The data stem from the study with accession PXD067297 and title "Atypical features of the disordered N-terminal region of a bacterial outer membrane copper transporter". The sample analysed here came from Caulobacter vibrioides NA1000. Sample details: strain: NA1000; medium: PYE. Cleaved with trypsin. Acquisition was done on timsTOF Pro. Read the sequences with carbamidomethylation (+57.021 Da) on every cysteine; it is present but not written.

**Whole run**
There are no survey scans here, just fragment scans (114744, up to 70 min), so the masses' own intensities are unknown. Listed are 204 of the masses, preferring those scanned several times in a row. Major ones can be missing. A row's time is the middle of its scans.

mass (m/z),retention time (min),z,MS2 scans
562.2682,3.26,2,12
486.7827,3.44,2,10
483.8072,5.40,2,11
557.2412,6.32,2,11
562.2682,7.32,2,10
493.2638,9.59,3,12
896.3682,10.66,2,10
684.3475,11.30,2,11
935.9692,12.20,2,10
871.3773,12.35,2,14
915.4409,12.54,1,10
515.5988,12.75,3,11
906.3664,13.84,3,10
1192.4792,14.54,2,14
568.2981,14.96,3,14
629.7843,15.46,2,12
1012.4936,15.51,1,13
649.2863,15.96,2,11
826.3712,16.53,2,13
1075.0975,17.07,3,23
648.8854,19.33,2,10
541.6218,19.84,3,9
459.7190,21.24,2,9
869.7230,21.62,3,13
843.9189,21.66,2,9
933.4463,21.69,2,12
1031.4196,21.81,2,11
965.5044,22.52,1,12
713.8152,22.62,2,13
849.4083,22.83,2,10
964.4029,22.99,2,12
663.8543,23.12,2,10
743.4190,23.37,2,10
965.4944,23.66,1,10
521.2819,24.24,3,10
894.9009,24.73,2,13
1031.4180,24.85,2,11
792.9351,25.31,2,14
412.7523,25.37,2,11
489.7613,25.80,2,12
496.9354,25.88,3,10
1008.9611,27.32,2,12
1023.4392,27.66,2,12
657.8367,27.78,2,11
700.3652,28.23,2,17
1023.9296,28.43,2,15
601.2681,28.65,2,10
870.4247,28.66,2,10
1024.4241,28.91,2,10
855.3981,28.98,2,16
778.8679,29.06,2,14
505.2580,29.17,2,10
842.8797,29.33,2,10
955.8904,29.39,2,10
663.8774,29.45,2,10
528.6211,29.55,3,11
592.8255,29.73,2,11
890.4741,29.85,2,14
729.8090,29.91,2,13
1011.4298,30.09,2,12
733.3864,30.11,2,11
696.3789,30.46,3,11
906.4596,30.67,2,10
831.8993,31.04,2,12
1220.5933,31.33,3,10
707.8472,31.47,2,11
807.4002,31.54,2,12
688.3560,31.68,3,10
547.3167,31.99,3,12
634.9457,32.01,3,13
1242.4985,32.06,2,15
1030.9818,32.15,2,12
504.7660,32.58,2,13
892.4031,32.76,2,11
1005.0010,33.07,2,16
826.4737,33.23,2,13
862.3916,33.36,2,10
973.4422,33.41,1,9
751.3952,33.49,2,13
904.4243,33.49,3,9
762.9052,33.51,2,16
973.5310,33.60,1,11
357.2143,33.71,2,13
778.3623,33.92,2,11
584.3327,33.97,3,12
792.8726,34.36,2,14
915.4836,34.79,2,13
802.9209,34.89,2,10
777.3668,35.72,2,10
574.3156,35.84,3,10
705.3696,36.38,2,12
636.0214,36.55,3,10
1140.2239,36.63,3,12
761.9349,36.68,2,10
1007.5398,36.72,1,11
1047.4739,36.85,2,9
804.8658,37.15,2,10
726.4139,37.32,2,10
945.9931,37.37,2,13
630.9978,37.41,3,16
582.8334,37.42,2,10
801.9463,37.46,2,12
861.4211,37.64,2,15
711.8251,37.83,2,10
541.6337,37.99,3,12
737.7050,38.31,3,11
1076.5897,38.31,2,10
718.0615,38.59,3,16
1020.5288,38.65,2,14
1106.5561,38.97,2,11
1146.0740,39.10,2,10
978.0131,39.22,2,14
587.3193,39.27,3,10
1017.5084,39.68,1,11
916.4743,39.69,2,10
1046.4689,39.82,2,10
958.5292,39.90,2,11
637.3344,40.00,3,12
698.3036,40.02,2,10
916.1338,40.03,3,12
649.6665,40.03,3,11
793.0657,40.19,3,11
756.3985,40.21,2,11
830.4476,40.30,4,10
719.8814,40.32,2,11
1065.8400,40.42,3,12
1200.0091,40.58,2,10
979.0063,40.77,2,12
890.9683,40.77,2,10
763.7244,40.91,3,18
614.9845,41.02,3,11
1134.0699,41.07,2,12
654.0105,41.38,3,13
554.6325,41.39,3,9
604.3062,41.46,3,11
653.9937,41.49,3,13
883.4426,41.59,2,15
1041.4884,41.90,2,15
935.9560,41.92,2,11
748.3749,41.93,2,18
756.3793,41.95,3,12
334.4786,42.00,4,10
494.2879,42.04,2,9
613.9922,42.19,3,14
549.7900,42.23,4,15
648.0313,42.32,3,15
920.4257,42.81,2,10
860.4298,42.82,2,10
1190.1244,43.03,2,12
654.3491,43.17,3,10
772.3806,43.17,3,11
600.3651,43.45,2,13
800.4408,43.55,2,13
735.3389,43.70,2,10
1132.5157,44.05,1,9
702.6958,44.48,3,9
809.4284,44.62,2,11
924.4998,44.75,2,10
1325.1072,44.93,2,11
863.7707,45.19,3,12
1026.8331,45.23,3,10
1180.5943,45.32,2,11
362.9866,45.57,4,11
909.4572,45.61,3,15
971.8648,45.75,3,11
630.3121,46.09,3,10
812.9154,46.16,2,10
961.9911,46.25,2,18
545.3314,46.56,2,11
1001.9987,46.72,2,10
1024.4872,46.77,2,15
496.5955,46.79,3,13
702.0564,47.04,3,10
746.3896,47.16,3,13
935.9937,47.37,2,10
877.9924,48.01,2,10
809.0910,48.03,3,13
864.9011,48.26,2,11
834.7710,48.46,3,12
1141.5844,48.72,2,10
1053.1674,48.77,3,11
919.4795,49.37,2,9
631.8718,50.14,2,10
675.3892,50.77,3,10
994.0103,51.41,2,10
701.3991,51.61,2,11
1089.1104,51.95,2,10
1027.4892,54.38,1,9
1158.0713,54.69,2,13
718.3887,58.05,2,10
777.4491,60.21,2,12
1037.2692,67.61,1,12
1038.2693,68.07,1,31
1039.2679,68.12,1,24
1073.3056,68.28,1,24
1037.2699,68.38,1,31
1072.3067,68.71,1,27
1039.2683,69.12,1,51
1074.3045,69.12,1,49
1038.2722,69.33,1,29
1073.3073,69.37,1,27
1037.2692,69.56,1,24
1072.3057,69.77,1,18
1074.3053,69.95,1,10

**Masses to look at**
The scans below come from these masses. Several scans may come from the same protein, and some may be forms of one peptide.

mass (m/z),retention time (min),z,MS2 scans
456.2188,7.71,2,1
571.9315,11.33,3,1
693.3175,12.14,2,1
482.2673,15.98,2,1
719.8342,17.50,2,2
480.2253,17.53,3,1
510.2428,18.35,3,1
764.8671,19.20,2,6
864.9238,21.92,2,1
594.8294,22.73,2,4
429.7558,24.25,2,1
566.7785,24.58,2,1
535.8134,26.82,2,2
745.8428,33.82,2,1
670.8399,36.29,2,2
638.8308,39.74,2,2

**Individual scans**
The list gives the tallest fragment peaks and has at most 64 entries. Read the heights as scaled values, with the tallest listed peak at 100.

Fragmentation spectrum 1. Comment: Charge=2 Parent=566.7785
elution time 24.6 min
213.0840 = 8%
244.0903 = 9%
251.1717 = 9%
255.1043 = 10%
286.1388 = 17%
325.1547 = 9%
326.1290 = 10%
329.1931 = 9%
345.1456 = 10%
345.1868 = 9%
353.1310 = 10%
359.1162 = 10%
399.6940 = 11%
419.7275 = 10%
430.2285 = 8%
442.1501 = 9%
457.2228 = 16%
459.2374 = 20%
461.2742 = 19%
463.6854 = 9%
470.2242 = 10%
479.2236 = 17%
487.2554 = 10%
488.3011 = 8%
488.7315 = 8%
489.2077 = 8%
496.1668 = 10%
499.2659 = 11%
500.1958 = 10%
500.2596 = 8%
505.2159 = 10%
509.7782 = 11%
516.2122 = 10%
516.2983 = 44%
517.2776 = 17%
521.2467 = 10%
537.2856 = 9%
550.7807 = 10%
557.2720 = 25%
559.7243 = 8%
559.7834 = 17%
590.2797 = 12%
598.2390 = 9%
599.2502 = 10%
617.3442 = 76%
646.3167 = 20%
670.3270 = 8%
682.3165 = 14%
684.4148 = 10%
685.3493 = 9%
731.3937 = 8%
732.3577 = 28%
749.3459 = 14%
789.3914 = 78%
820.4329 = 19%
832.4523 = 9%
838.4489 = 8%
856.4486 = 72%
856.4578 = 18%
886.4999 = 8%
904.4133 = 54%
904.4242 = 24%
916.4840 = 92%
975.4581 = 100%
Proposed sequence: GVADGDTPMIR picked at isotope +1
Probability: 99%
From: Methyl-accepting chemotaxis protein (CCNA_02364, A0A0H3CBW6)
Peaks accounted for: int VAD 286.1388 | b4-H2O 325.1547 | y9-H2O²⁺ 479.2236 | y4-NH3 499.2659 | y4 516.2983 | prec-H2O²⁺ 557.2720 | b7-H2O 598.2390 | y5 617.3442 | y7 789.3914 | y8 904.4242 | y9 975.4581

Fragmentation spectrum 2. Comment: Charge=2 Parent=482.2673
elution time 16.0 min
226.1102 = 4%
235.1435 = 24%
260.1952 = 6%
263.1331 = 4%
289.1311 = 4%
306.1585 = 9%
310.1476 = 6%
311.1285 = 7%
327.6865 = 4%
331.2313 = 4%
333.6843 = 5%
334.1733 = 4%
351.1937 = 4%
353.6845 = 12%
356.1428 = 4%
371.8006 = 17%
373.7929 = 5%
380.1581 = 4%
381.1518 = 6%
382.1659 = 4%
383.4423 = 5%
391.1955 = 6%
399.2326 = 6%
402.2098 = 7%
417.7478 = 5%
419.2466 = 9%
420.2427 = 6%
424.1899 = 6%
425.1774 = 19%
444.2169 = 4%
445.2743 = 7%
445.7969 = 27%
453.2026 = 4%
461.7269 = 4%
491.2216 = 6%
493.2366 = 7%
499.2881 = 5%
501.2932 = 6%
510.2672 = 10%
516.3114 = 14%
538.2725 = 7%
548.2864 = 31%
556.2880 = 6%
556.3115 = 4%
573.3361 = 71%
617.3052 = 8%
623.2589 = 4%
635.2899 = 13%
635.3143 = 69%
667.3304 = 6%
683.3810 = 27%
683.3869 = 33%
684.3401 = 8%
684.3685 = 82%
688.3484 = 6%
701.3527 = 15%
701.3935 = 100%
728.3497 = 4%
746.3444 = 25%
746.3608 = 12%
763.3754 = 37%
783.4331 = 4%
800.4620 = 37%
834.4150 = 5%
Proposed sequence: YVQGANALK
Probability: 99%
From: Methyl-accepting chemotaxis protein (CCNA_02364, A0A0H3CBW6)
Peaks accounted for: a2 235.1435 | y2 260.1952 | b2 263.1331 | y3 331.2313 | y7²⁺ 351.1937 | b3 391.1955 | y4 445.2743 | y5-NH3 499.2881 | y5 516.3114 | y6-NH3 556.3115 | y6 573.3361 | y7-NH3 684.3685 | y7 701.3935 | y8-NH3 783.4331 | y8 800.4620

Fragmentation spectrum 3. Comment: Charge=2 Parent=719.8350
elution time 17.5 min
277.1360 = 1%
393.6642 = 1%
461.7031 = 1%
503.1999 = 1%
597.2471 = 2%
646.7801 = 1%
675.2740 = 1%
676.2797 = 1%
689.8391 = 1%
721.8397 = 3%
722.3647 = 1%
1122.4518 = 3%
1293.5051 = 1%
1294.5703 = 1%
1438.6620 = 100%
Proposed sequence: MREEEFQGDAVK
Probability: 90%
From: Methyl-accepting chemotaxis protein (CCNA_02364, A0A0H3CBW6)
Peaks accounted for: b10²⁺ 597.2471 | b11²⁺ 646.7801 | b5 675.2740 | b9 1122.4518 | prec 1438.6620

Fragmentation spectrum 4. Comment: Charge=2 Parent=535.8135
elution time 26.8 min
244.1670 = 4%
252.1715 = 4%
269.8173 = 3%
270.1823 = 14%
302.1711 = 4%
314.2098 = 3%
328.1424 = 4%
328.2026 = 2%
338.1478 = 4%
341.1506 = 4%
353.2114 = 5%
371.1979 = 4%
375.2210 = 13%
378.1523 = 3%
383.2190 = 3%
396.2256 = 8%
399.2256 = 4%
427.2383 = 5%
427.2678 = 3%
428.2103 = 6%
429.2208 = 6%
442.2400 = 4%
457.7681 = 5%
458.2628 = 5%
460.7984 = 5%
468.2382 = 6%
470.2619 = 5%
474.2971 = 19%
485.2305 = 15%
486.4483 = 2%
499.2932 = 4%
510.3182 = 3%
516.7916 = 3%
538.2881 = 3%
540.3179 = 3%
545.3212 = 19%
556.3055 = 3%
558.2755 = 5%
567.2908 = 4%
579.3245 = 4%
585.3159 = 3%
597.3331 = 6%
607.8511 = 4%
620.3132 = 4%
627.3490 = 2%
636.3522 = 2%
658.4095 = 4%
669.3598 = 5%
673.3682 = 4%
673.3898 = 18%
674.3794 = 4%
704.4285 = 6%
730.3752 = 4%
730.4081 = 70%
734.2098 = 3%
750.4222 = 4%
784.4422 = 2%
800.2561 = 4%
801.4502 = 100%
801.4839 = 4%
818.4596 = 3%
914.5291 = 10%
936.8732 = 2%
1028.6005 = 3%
Proposed sequence: GVLAGGAAVEVK
Probability: 99%
From: Methyl-accepting chemotaxis protein (CCNA_02364, A0A0H3CBW6)
Peaks accounted for: b3-H2O 252.1715 | b3 270.1823 | y3 375.2210 | int AVEV 399.2256 | y10²⁺ 457.7681 | y4 474.2971 | y5 545.3212 | b8-H2O 579.3245 | b8 597.3331 | y7 673.3898 | y8 730.4081 | y9 801.4502 | y10 914.5291

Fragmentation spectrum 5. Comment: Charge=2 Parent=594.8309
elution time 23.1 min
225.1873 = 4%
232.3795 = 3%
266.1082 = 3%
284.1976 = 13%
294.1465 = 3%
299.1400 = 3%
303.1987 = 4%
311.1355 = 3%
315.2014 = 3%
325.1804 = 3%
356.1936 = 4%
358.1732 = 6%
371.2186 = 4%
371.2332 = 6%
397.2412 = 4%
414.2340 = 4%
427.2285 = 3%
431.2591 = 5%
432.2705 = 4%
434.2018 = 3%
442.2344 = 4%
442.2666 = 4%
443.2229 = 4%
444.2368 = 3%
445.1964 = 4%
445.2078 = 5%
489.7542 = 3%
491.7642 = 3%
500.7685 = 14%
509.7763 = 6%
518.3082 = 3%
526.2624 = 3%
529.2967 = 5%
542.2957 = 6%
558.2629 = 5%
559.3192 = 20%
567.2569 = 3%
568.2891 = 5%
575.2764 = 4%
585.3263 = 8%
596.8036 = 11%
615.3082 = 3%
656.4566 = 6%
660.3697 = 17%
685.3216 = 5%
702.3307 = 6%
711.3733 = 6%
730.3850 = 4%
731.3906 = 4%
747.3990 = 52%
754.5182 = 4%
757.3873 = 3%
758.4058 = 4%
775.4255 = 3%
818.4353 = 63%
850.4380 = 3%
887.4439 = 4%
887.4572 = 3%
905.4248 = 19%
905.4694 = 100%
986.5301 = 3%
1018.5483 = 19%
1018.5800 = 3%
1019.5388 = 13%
Proposed sequence: GLISASTQQVGK
Probability: 99%
From: Methyl-accepting chemotaxis protein (CCNA_02364, A0A0H3CBW6)
Peaks accounted for: b3 284.1976 | y3 303.1987 | int QQV 356.1936 | int TQQ 358.1732 | b4 371.2332 | y4-NH3 414.2340 | y4 431.2591 | b5 442.2666 | y9-H2O²⁺ 444.2368 | y10-H2O²⁺ 500.7685 | y10²⁺ 509.7763 | b6 529.2967 | y5-NH3 542.2957 | y5 559.3192 | y6 660.3697 | y7-NH3 730.3850 | y7 747.3990 | b8 758.4058 | y8 818.4353 | y9-H2O 887.4572 | y9 905.4694 | y10 1018.5483

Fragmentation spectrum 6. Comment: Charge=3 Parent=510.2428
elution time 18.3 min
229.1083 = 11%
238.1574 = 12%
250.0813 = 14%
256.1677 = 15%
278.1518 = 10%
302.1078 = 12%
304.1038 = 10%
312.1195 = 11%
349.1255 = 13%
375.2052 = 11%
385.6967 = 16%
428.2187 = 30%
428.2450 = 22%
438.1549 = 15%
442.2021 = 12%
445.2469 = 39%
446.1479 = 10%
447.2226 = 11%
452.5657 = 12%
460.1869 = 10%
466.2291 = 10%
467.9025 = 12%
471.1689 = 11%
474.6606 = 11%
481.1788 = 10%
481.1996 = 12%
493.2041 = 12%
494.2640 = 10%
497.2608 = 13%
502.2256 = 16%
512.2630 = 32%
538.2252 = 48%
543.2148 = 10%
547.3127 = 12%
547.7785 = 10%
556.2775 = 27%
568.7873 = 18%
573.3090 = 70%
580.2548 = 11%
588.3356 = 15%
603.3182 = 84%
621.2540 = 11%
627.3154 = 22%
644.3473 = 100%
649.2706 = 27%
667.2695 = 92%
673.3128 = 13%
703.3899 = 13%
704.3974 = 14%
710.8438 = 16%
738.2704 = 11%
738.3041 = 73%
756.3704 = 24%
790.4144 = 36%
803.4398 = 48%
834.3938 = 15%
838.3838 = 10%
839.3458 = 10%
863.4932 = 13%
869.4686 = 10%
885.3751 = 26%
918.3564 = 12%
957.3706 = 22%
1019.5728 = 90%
Proposed sequence: HAEEAEAFAQAQAR
Probability: 90%
From: Methyl-accepting chemotaxis protein (CCNA_02364, A0A0H3CBW6)
Peaks accounted for: y4 445.2469 | b5 538.2252 | y5-NH3 556.2775 | y5 573.3090 | y6-NH3 627.3154 | y6 644.3473 | b6 667.2695 | b7 738.3041 | b8 885.3751

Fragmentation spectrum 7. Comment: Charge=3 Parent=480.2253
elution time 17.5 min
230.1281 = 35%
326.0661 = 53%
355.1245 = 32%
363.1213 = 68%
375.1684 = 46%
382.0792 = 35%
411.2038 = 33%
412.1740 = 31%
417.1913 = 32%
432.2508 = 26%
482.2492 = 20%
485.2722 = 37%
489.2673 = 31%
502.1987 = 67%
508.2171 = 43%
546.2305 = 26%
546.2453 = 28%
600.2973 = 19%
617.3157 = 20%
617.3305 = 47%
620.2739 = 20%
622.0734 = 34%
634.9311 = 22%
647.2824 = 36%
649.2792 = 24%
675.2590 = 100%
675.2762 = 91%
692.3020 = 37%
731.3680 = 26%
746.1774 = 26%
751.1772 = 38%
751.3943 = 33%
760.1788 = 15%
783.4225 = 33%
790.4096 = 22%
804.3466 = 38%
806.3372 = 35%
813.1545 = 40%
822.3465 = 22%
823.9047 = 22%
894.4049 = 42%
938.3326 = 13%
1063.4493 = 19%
Proposed sequence: MREEEFQGDAVK
Probability: 99%
From: Methyl-accepting chemotaxis protein (CCNA_02364, A0A0H3CBW6)
Peaks accounted for: b3 417.1913 | y4 432.2508 | y5 489.2673 | b4 546.2305 | y6-NH3 600.2973 | y6 617.3305 | a5 647.2824 | b5 675.2762 | b6 822.3465

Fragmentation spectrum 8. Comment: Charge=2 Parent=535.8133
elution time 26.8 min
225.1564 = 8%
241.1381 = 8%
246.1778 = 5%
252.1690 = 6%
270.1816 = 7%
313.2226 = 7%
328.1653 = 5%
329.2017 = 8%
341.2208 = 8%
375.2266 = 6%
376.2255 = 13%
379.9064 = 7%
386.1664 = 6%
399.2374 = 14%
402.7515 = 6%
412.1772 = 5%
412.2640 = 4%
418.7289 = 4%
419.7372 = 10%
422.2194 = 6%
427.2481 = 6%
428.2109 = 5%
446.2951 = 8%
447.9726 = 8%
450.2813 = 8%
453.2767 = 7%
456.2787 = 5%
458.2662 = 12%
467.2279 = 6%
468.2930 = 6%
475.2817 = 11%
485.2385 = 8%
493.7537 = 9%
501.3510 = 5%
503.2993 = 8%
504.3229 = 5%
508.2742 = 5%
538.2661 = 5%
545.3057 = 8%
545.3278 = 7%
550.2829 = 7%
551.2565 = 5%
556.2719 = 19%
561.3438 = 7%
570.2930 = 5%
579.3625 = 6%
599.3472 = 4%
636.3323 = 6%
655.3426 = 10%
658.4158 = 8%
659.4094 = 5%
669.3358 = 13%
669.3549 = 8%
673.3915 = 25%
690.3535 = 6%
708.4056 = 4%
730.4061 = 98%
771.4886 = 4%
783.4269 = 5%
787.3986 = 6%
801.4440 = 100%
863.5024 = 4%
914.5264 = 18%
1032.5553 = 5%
Same precursor as scan 4 and at about the same time. The peaks in common include scan 4's b3, y3, y5, y7, y8, y9 and y10.
Proposed sequence: GVLAGGAAVEVK
Probability: 99%
From: Methyl-accepting chemotaxis protein (CCNA_02364, A0A0H3CBW6)
Peaks accounted for: y2 246.1778 | b3-H2O 252.1690 | b3 270.1816 | a4 313.2226 | b4 341.2208 | y3 375.2266 | y4-H2O 456.2787 | y5 545.3278 | y6-NH3 599.3472 | y7 673.3915 | y8 730.4061 | y9-H2O 783.4269 | y9 801.4440 | y10 914.5264

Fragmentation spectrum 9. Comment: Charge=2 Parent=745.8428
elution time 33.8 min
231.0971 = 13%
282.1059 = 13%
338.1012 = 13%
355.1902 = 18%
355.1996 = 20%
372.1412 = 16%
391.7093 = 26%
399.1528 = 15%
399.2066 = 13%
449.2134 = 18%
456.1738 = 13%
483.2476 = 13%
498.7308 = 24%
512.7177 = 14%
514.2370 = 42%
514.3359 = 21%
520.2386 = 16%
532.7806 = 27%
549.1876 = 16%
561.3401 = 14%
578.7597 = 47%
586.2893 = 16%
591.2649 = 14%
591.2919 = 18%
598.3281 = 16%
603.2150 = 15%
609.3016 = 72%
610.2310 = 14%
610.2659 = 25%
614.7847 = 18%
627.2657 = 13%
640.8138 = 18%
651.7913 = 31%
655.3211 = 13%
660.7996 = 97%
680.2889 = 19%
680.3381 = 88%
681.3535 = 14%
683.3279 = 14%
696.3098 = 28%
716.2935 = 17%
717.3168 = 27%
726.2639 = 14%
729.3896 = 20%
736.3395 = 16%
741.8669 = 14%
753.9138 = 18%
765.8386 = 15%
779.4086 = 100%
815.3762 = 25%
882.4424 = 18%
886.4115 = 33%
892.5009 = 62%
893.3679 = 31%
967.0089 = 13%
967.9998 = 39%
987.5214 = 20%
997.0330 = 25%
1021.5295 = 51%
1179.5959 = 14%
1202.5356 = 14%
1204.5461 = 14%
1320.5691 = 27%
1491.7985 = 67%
Proposed sequence: VAPSSRPGEWEEF
Probability: 85%
From: Methyl-accepting chemotaxis protein (CCNA_02364, A0A0H3CBW6)
Peaks accounted for: b4 355.1996 | b6 598.3281 | y11-H2O²⁺ 651.7913 | y11²⁺ 660.7996 | y12²⁺ 696.3098 | y7 893.3679 | y11 1320.5691

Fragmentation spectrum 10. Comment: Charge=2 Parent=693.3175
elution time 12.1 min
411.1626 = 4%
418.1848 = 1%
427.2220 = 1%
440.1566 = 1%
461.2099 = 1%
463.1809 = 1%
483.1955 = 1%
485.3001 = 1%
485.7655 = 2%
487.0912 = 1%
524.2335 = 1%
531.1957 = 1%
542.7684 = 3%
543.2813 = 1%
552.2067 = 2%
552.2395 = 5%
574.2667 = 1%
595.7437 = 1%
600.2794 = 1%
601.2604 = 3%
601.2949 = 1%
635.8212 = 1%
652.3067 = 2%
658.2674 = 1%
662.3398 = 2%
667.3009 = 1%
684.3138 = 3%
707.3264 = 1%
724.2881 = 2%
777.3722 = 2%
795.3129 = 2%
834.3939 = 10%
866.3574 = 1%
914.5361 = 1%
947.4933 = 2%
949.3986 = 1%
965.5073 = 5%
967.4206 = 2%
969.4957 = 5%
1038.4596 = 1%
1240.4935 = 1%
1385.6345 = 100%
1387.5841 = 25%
Proposed sequence: DADHIGDAATASNK
Probability: 99%
From: Methyl-accepting chemotaxis protein (CCNA_02364, A0A0H3CBW6)
Peaks accounted for: y11²⁺ 542.7684 | b5 552.2395 | y12²⁺ 600.2794 | y7 662.3398 | prec-H2O²⁺ 684.3138 | b7 724.2881 | y8 777.3722 | b8 795.3129 | y9 834.3939 | b9 866.3574 | y10 947.4933 | b10-H2O 949.3986 | b10 967.4206 | b11 1038.4596 | prec 1385.6345

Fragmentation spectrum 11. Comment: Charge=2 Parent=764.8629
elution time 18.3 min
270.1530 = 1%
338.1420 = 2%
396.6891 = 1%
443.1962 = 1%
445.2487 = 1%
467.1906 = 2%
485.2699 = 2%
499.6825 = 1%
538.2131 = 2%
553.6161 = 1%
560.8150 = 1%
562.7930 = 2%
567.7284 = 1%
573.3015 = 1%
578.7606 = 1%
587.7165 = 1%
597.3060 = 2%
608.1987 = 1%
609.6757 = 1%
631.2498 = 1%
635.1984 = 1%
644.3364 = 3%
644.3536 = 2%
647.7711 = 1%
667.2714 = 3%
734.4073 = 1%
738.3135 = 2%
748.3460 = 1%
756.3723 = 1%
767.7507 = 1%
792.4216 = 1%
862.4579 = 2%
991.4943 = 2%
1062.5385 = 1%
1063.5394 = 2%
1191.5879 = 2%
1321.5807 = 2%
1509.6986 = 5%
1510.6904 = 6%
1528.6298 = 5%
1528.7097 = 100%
Same neutral mass as scan 6, at another charge and at about the same time. Recurring here: that scan's b6, b7, y4, y5 and y6.
Proposed sequence: HAEEAEAFAQAQAR
Probability: 90%
From: Methyl-accepting chemotaxis protein (CCNA_02364, A0A0H3CBW6)
Peaks accounted for: b3 338.1420 | b8²⁺ 443.1962 | y4 445.2487 | b4 467.1906 | y5 573.3015 | y6 644.3536 | b6 667.2714 | b7 738.3135 | y8 862.4579 | y9 991.4943 | y10 1062.5385 | y11 1191.5879

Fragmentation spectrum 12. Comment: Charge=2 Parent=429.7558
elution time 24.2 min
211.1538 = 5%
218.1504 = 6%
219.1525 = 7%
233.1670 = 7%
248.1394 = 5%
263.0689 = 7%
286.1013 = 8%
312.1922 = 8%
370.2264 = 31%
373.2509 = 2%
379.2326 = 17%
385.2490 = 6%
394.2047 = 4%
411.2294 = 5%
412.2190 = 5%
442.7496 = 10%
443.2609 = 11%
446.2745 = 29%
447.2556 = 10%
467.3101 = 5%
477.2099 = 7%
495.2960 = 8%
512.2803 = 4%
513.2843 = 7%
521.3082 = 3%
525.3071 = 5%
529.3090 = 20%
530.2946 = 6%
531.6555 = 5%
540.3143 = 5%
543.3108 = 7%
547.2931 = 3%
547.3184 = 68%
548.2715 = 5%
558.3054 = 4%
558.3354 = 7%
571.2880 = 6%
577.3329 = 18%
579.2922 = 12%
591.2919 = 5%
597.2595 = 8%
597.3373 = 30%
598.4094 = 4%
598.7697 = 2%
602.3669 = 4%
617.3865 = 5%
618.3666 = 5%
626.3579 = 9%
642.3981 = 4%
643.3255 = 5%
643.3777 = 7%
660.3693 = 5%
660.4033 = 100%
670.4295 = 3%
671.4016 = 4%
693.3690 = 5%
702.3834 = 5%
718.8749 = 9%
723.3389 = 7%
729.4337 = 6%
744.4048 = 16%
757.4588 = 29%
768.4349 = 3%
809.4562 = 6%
Proposed sequence: TPLTGLTR
Probability: 99%
From: Methyl-accepting chemotaxis protein (CCNA_02364, A0A0H3CBW6)
Peaks accounted for: b3 312.1922 | y7-H2O²⁺ 370.2264 | y7²⁺ 379.2326 | y4 446.2745 | y5-H2O 529.3090 | y5-NH3 530.2946 | y5 547.3184 | y6-H2O 642.3981 | y6-NH3 643.3777 | y6 660.4033 | y7 757.4588

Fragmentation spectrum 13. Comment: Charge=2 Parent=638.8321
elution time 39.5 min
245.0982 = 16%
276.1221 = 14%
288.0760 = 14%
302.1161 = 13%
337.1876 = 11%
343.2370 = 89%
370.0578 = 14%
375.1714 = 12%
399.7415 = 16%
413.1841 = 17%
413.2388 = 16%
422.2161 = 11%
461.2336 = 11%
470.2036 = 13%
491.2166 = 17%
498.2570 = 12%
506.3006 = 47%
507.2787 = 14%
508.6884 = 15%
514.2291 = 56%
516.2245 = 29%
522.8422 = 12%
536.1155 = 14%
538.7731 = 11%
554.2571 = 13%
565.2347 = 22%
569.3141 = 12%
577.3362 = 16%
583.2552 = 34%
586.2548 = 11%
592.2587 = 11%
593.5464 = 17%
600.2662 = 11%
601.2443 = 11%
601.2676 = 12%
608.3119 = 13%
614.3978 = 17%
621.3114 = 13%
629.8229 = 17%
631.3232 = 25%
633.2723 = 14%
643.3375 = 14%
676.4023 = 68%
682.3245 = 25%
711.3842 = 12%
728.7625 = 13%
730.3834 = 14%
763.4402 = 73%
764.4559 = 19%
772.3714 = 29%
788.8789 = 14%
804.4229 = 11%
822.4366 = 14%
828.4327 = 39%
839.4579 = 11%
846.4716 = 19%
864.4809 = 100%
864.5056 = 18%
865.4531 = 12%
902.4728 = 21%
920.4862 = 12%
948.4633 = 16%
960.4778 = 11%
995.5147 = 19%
Proposed sequence: [Gln->pyro-Glu]-QVAMTSVAYPVK
Probability: 99%
From: Methyl-accepting chemotaxis protein (CCNA_02364, A0A0H3CBW6)
Peaks accounted for: y3 343.2370 | b4 413.1841 | y9²⁺ 498.2570 | y4 506.3006 | b5 514.2291 | y5 577.3362 | b6-H2O 583.2552 | b6 601.2676 | prec-H2O²⁺ 629.8229 | y6 676.4023 | b7-H2O 682.3245 | y7 763.4402 | y8-H2O 846.4716 | y8 864.4809 | y9 995.5147

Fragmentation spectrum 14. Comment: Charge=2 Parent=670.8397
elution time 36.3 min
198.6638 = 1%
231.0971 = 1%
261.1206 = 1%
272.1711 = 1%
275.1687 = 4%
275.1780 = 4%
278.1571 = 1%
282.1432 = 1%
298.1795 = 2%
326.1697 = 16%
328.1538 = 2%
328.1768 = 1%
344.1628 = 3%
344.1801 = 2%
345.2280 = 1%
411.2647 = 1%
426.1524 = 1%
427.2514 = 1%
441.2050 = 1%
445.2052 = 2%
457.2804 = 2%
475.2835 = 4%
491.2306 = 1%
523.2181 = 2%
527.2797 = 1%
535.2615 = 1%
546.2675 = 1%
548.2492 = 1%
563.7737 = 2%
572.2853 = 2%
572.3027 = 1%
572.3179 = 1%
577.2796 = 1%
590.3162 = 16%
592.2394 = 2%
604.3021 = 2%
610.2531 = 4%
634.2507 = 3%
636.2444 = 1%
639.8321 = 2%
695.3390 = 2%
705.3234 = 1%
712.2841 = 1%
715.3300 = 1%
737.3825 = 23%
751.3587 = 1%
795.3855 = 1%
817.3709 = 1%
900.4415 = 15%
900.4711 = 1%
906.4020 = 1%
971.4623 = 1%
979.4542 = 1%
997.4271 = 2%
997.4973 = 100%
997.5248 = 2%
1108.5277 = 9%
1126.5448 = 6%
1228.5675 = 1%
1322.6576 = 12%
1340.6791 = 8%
Proposed sequence: LTEPYFDSIAGK
Probability: 99%
From: Methyl-accepting chemotaxis protein (CCNA_02364, A0A0H3CBW6)
Peaks accounted for: int TE 231.0971 | int PY 261.1206 | y3 275.1687 | b3-H2O 326.1697 | b3 344.1801 | y5-H2O 457.2804 | y5 475.2835 | int PYFD 523.2181 | y10²⁺ 563.7737 | y6-H2O 572.3027 | y6 590.3162 | b5 604.3021 | int PYFDS 610.2531 | y7 737.3825 | b6 751.3587 | y8 900.4415 | y9 997.4973 | y10-H2O 1108.5277 | y10 1126.5448 | prec 1340.6791

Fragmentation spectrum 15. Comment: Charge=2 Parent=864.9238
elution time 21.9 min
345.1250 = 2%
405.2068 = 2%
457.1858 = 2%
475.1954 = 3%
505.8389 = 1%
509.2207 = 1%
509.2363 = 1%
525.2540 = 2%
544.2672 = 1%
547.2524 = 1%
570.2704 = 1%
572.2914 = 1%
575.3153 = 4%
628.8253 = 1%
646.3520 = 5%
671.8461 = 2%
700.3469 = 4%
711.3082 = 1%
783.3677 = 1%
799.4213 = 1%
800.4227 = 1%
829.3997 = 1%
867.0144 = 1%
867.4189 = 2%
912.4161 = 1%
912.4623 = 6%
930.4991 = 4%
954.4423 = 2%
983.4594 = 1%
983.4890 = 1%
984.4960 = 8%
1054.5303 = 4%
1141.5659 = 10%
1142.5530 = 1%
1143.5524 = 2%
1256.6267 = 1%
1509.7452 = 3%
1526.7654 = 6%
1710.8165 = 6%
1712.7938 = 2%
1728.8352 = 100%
Proposed sequence: AMQGSISAAHEAGLTER
Probability: 99%
From: Methyl-accepting chemotaxis protein (CCNA_02364, A0A0H3CBW6)
Peaks accounted for: y3 405.2068 | b5-H2O 457.1858 | b5 475.1954 | b6-H2O 570.2704 | y5 575.3153 | y6 646.3520 | y16²⁺ 829.3997 | y8 912.4623 | b10 954.4423 | y9 983.4890 | y10 1054.5303 | y11 1141.5659 | y15-NH3 1509.7452 | y15 1526.7654 | prec 1728.8352

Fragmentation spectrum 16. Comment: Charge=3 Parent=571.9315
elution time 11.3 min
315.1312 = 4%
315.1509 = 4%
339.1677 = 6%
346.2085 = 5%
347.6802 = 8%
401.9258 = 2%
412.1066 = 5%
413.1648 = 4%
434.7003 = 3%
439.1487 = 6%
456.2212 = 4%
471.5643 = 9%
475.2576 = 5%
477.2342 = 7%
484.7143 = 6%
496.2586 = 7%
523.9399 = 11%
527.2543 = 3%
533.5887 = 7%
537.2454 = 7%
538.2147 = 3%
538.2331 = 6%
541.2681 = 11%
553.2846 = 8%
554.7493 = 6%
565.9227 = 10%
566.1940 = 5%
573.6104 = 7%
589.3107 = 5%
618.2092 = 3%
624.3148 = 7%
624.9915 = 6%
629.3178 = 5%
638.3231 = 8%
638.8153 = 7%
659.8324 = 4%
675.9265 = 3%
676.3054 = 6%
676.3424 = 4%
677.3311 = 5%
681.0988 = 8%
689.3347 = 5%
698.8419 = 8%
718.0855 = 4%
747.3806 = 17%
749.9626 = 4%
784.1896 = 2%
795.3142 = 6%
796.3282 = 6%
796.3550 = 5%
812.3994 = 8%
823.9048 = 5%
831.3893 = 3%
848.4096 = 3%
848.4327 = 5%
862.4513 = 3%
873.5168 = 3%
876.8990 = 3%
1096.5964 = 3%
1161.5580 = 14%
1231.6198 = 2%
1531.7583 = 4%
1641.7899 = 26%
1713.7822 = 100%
Proposed sequence: DADHIGDAATASNKDGR
Probability: 90%
From: Methyl-accepting chemotaxis protein (CCNA_02364, A0A0H3CBW6)
Peaks accounted for: y4 475.2576 | y16³⁺ 533.5887 | prec-H2O³⁺ 565.9227 | y5 589.3107 | y13-H2O²⁺ 629.3178 | y13²⁺ 638.3231 | y6 676.3424 | y7 747.3806 | y8-NH3 831.3893 | y8 848.4327 | prec 1713.7822

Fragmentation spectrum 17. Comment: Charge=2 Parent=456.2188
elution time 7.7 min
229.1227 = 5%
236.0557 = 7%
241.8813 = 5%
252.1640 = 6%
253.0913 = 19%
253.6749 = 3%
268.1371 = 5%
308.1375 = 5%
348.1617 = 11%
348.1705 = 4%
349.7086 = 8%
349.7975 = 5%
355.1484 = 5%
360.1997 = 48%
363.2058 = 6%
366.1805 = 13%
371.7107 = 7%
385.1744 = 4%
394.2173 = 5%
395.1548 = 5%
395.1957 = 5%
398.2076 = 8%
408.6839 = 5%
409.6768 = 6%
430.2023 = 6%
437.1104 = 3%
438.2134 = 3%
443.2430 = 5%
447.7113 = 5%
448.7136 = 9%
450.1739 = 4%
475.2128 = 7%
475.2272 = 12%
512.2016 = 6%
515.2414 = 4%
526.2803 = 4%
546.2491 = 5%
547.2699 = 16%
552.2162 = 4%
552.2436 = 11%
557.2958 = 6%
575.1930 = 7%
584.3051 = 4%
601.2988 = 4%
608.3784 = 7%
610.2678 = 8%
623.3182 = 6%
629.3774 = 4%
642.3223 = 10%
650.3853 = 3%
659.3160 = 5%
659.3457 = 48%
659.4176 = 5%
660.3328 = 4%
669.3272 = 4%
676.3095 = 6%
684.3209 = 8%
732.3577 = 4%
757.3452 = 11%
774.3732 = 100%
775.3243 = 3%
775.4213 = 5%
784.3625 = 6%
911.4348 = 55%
Proposed sequence: HDLADGQR
Probability: 99%
From: Methyl-accepting chemotaxis protein (CCNA_02364, A0A0H3CBW6)
Peaks accounted for: b2 253.0913 | b3-H2O 348.1705 | y3 360.1997 | b3 366.1805 | prec-NH3²⁺ 447.7113 | y4 475.2272 | b5 552.2436 | y6-NH3 642.3223 | y6 659.3457 | y7-NH3 757.3452 | y7 774.3732 | prec 911.4348

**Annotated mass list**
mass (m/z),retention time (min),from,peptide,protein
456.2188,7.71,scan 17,HDLADGQR,Methyl-accepting chemotaxis protein (A0A0H3CBW6)
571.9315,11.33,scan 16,DADHIGDAATASNKDGR,Methyl-accepting chemotaxis protein (A0A0H3CBW6)
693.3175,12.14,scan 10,DADHIGDAATASNK,Methyl-accepting chemotaxis protein (A0A0H3CBW6)
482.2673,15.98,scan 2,YVQGANALK,Methyl-accepting chemotaxis protein (A0A0H3CBW6)
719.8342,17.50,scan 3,MREEEFQGDAVK,Methyl-accepting chemotaxis protein (A0A0H3CBW6)
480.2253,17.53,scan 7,MREEEFQGDAVK,Methyl-accepting chemotaxis protein (A0A0H3CBW6)
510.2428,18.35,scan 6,HAEEAEAFAQAQAR,Methyl-accepting chemotaxis protein (A0A0H3CBW6)
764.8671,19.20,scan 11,HAEEAEAFAQAQAR,Methyl-accepting chemotaxis protein (A0A0H3CBW6)
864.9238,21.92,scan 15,AMQGSISAAHEAGLTER,Methyl-accepting chemotaxis protein (A0A0H3CBW6)
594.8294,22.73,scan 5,GLISASTQQVGK,Methyl-accepting chemotaxis protein (A0A0H3CBW6)
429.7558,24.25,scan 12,TPLTGLTR,Methyl-accepting chemotaxis protein (A0A0H3CBW6)
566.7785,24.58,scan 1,GVADGDTPMIR picked at isotope +1,Methyl-accepting chemotaxis protein (A0A0H3CBW6)
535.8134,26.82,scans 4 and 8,GVLAGGAAVEVK,Methyl-accepting chemotaxis protein (A0A0H3CBW6)
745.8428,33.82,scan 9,VAPSSRPGEWEEF,Methyl-accepting chemotaxis protein (A0A0H3CBW6)
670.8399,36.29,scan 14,LTEPYFDSIAGK,Methyl-accepting chemotaxis protein (A0A0H3CBW6)
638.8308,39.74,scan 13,[Gln->pyro-Glu]-QVAMTSVAYPVK,Methyl-accepting chemotaxis protein (A0A0H3CBW6)

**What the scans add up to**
- Scans 1, 2, 3, 4, 5, 6, 7, 8, 9, 10, 11, 12, 13, 14, 15, 16 and 17: 14 peptides of Methyl-accepting chemotaxis protein (CCNA_02364, A0A0H3CBW6). These scans cover residues 72-88, 121-137, 176-199, 264-286, 347-354, 389-396, 415-428, 449-460, 628-639 and 760-781 of its 781 residues.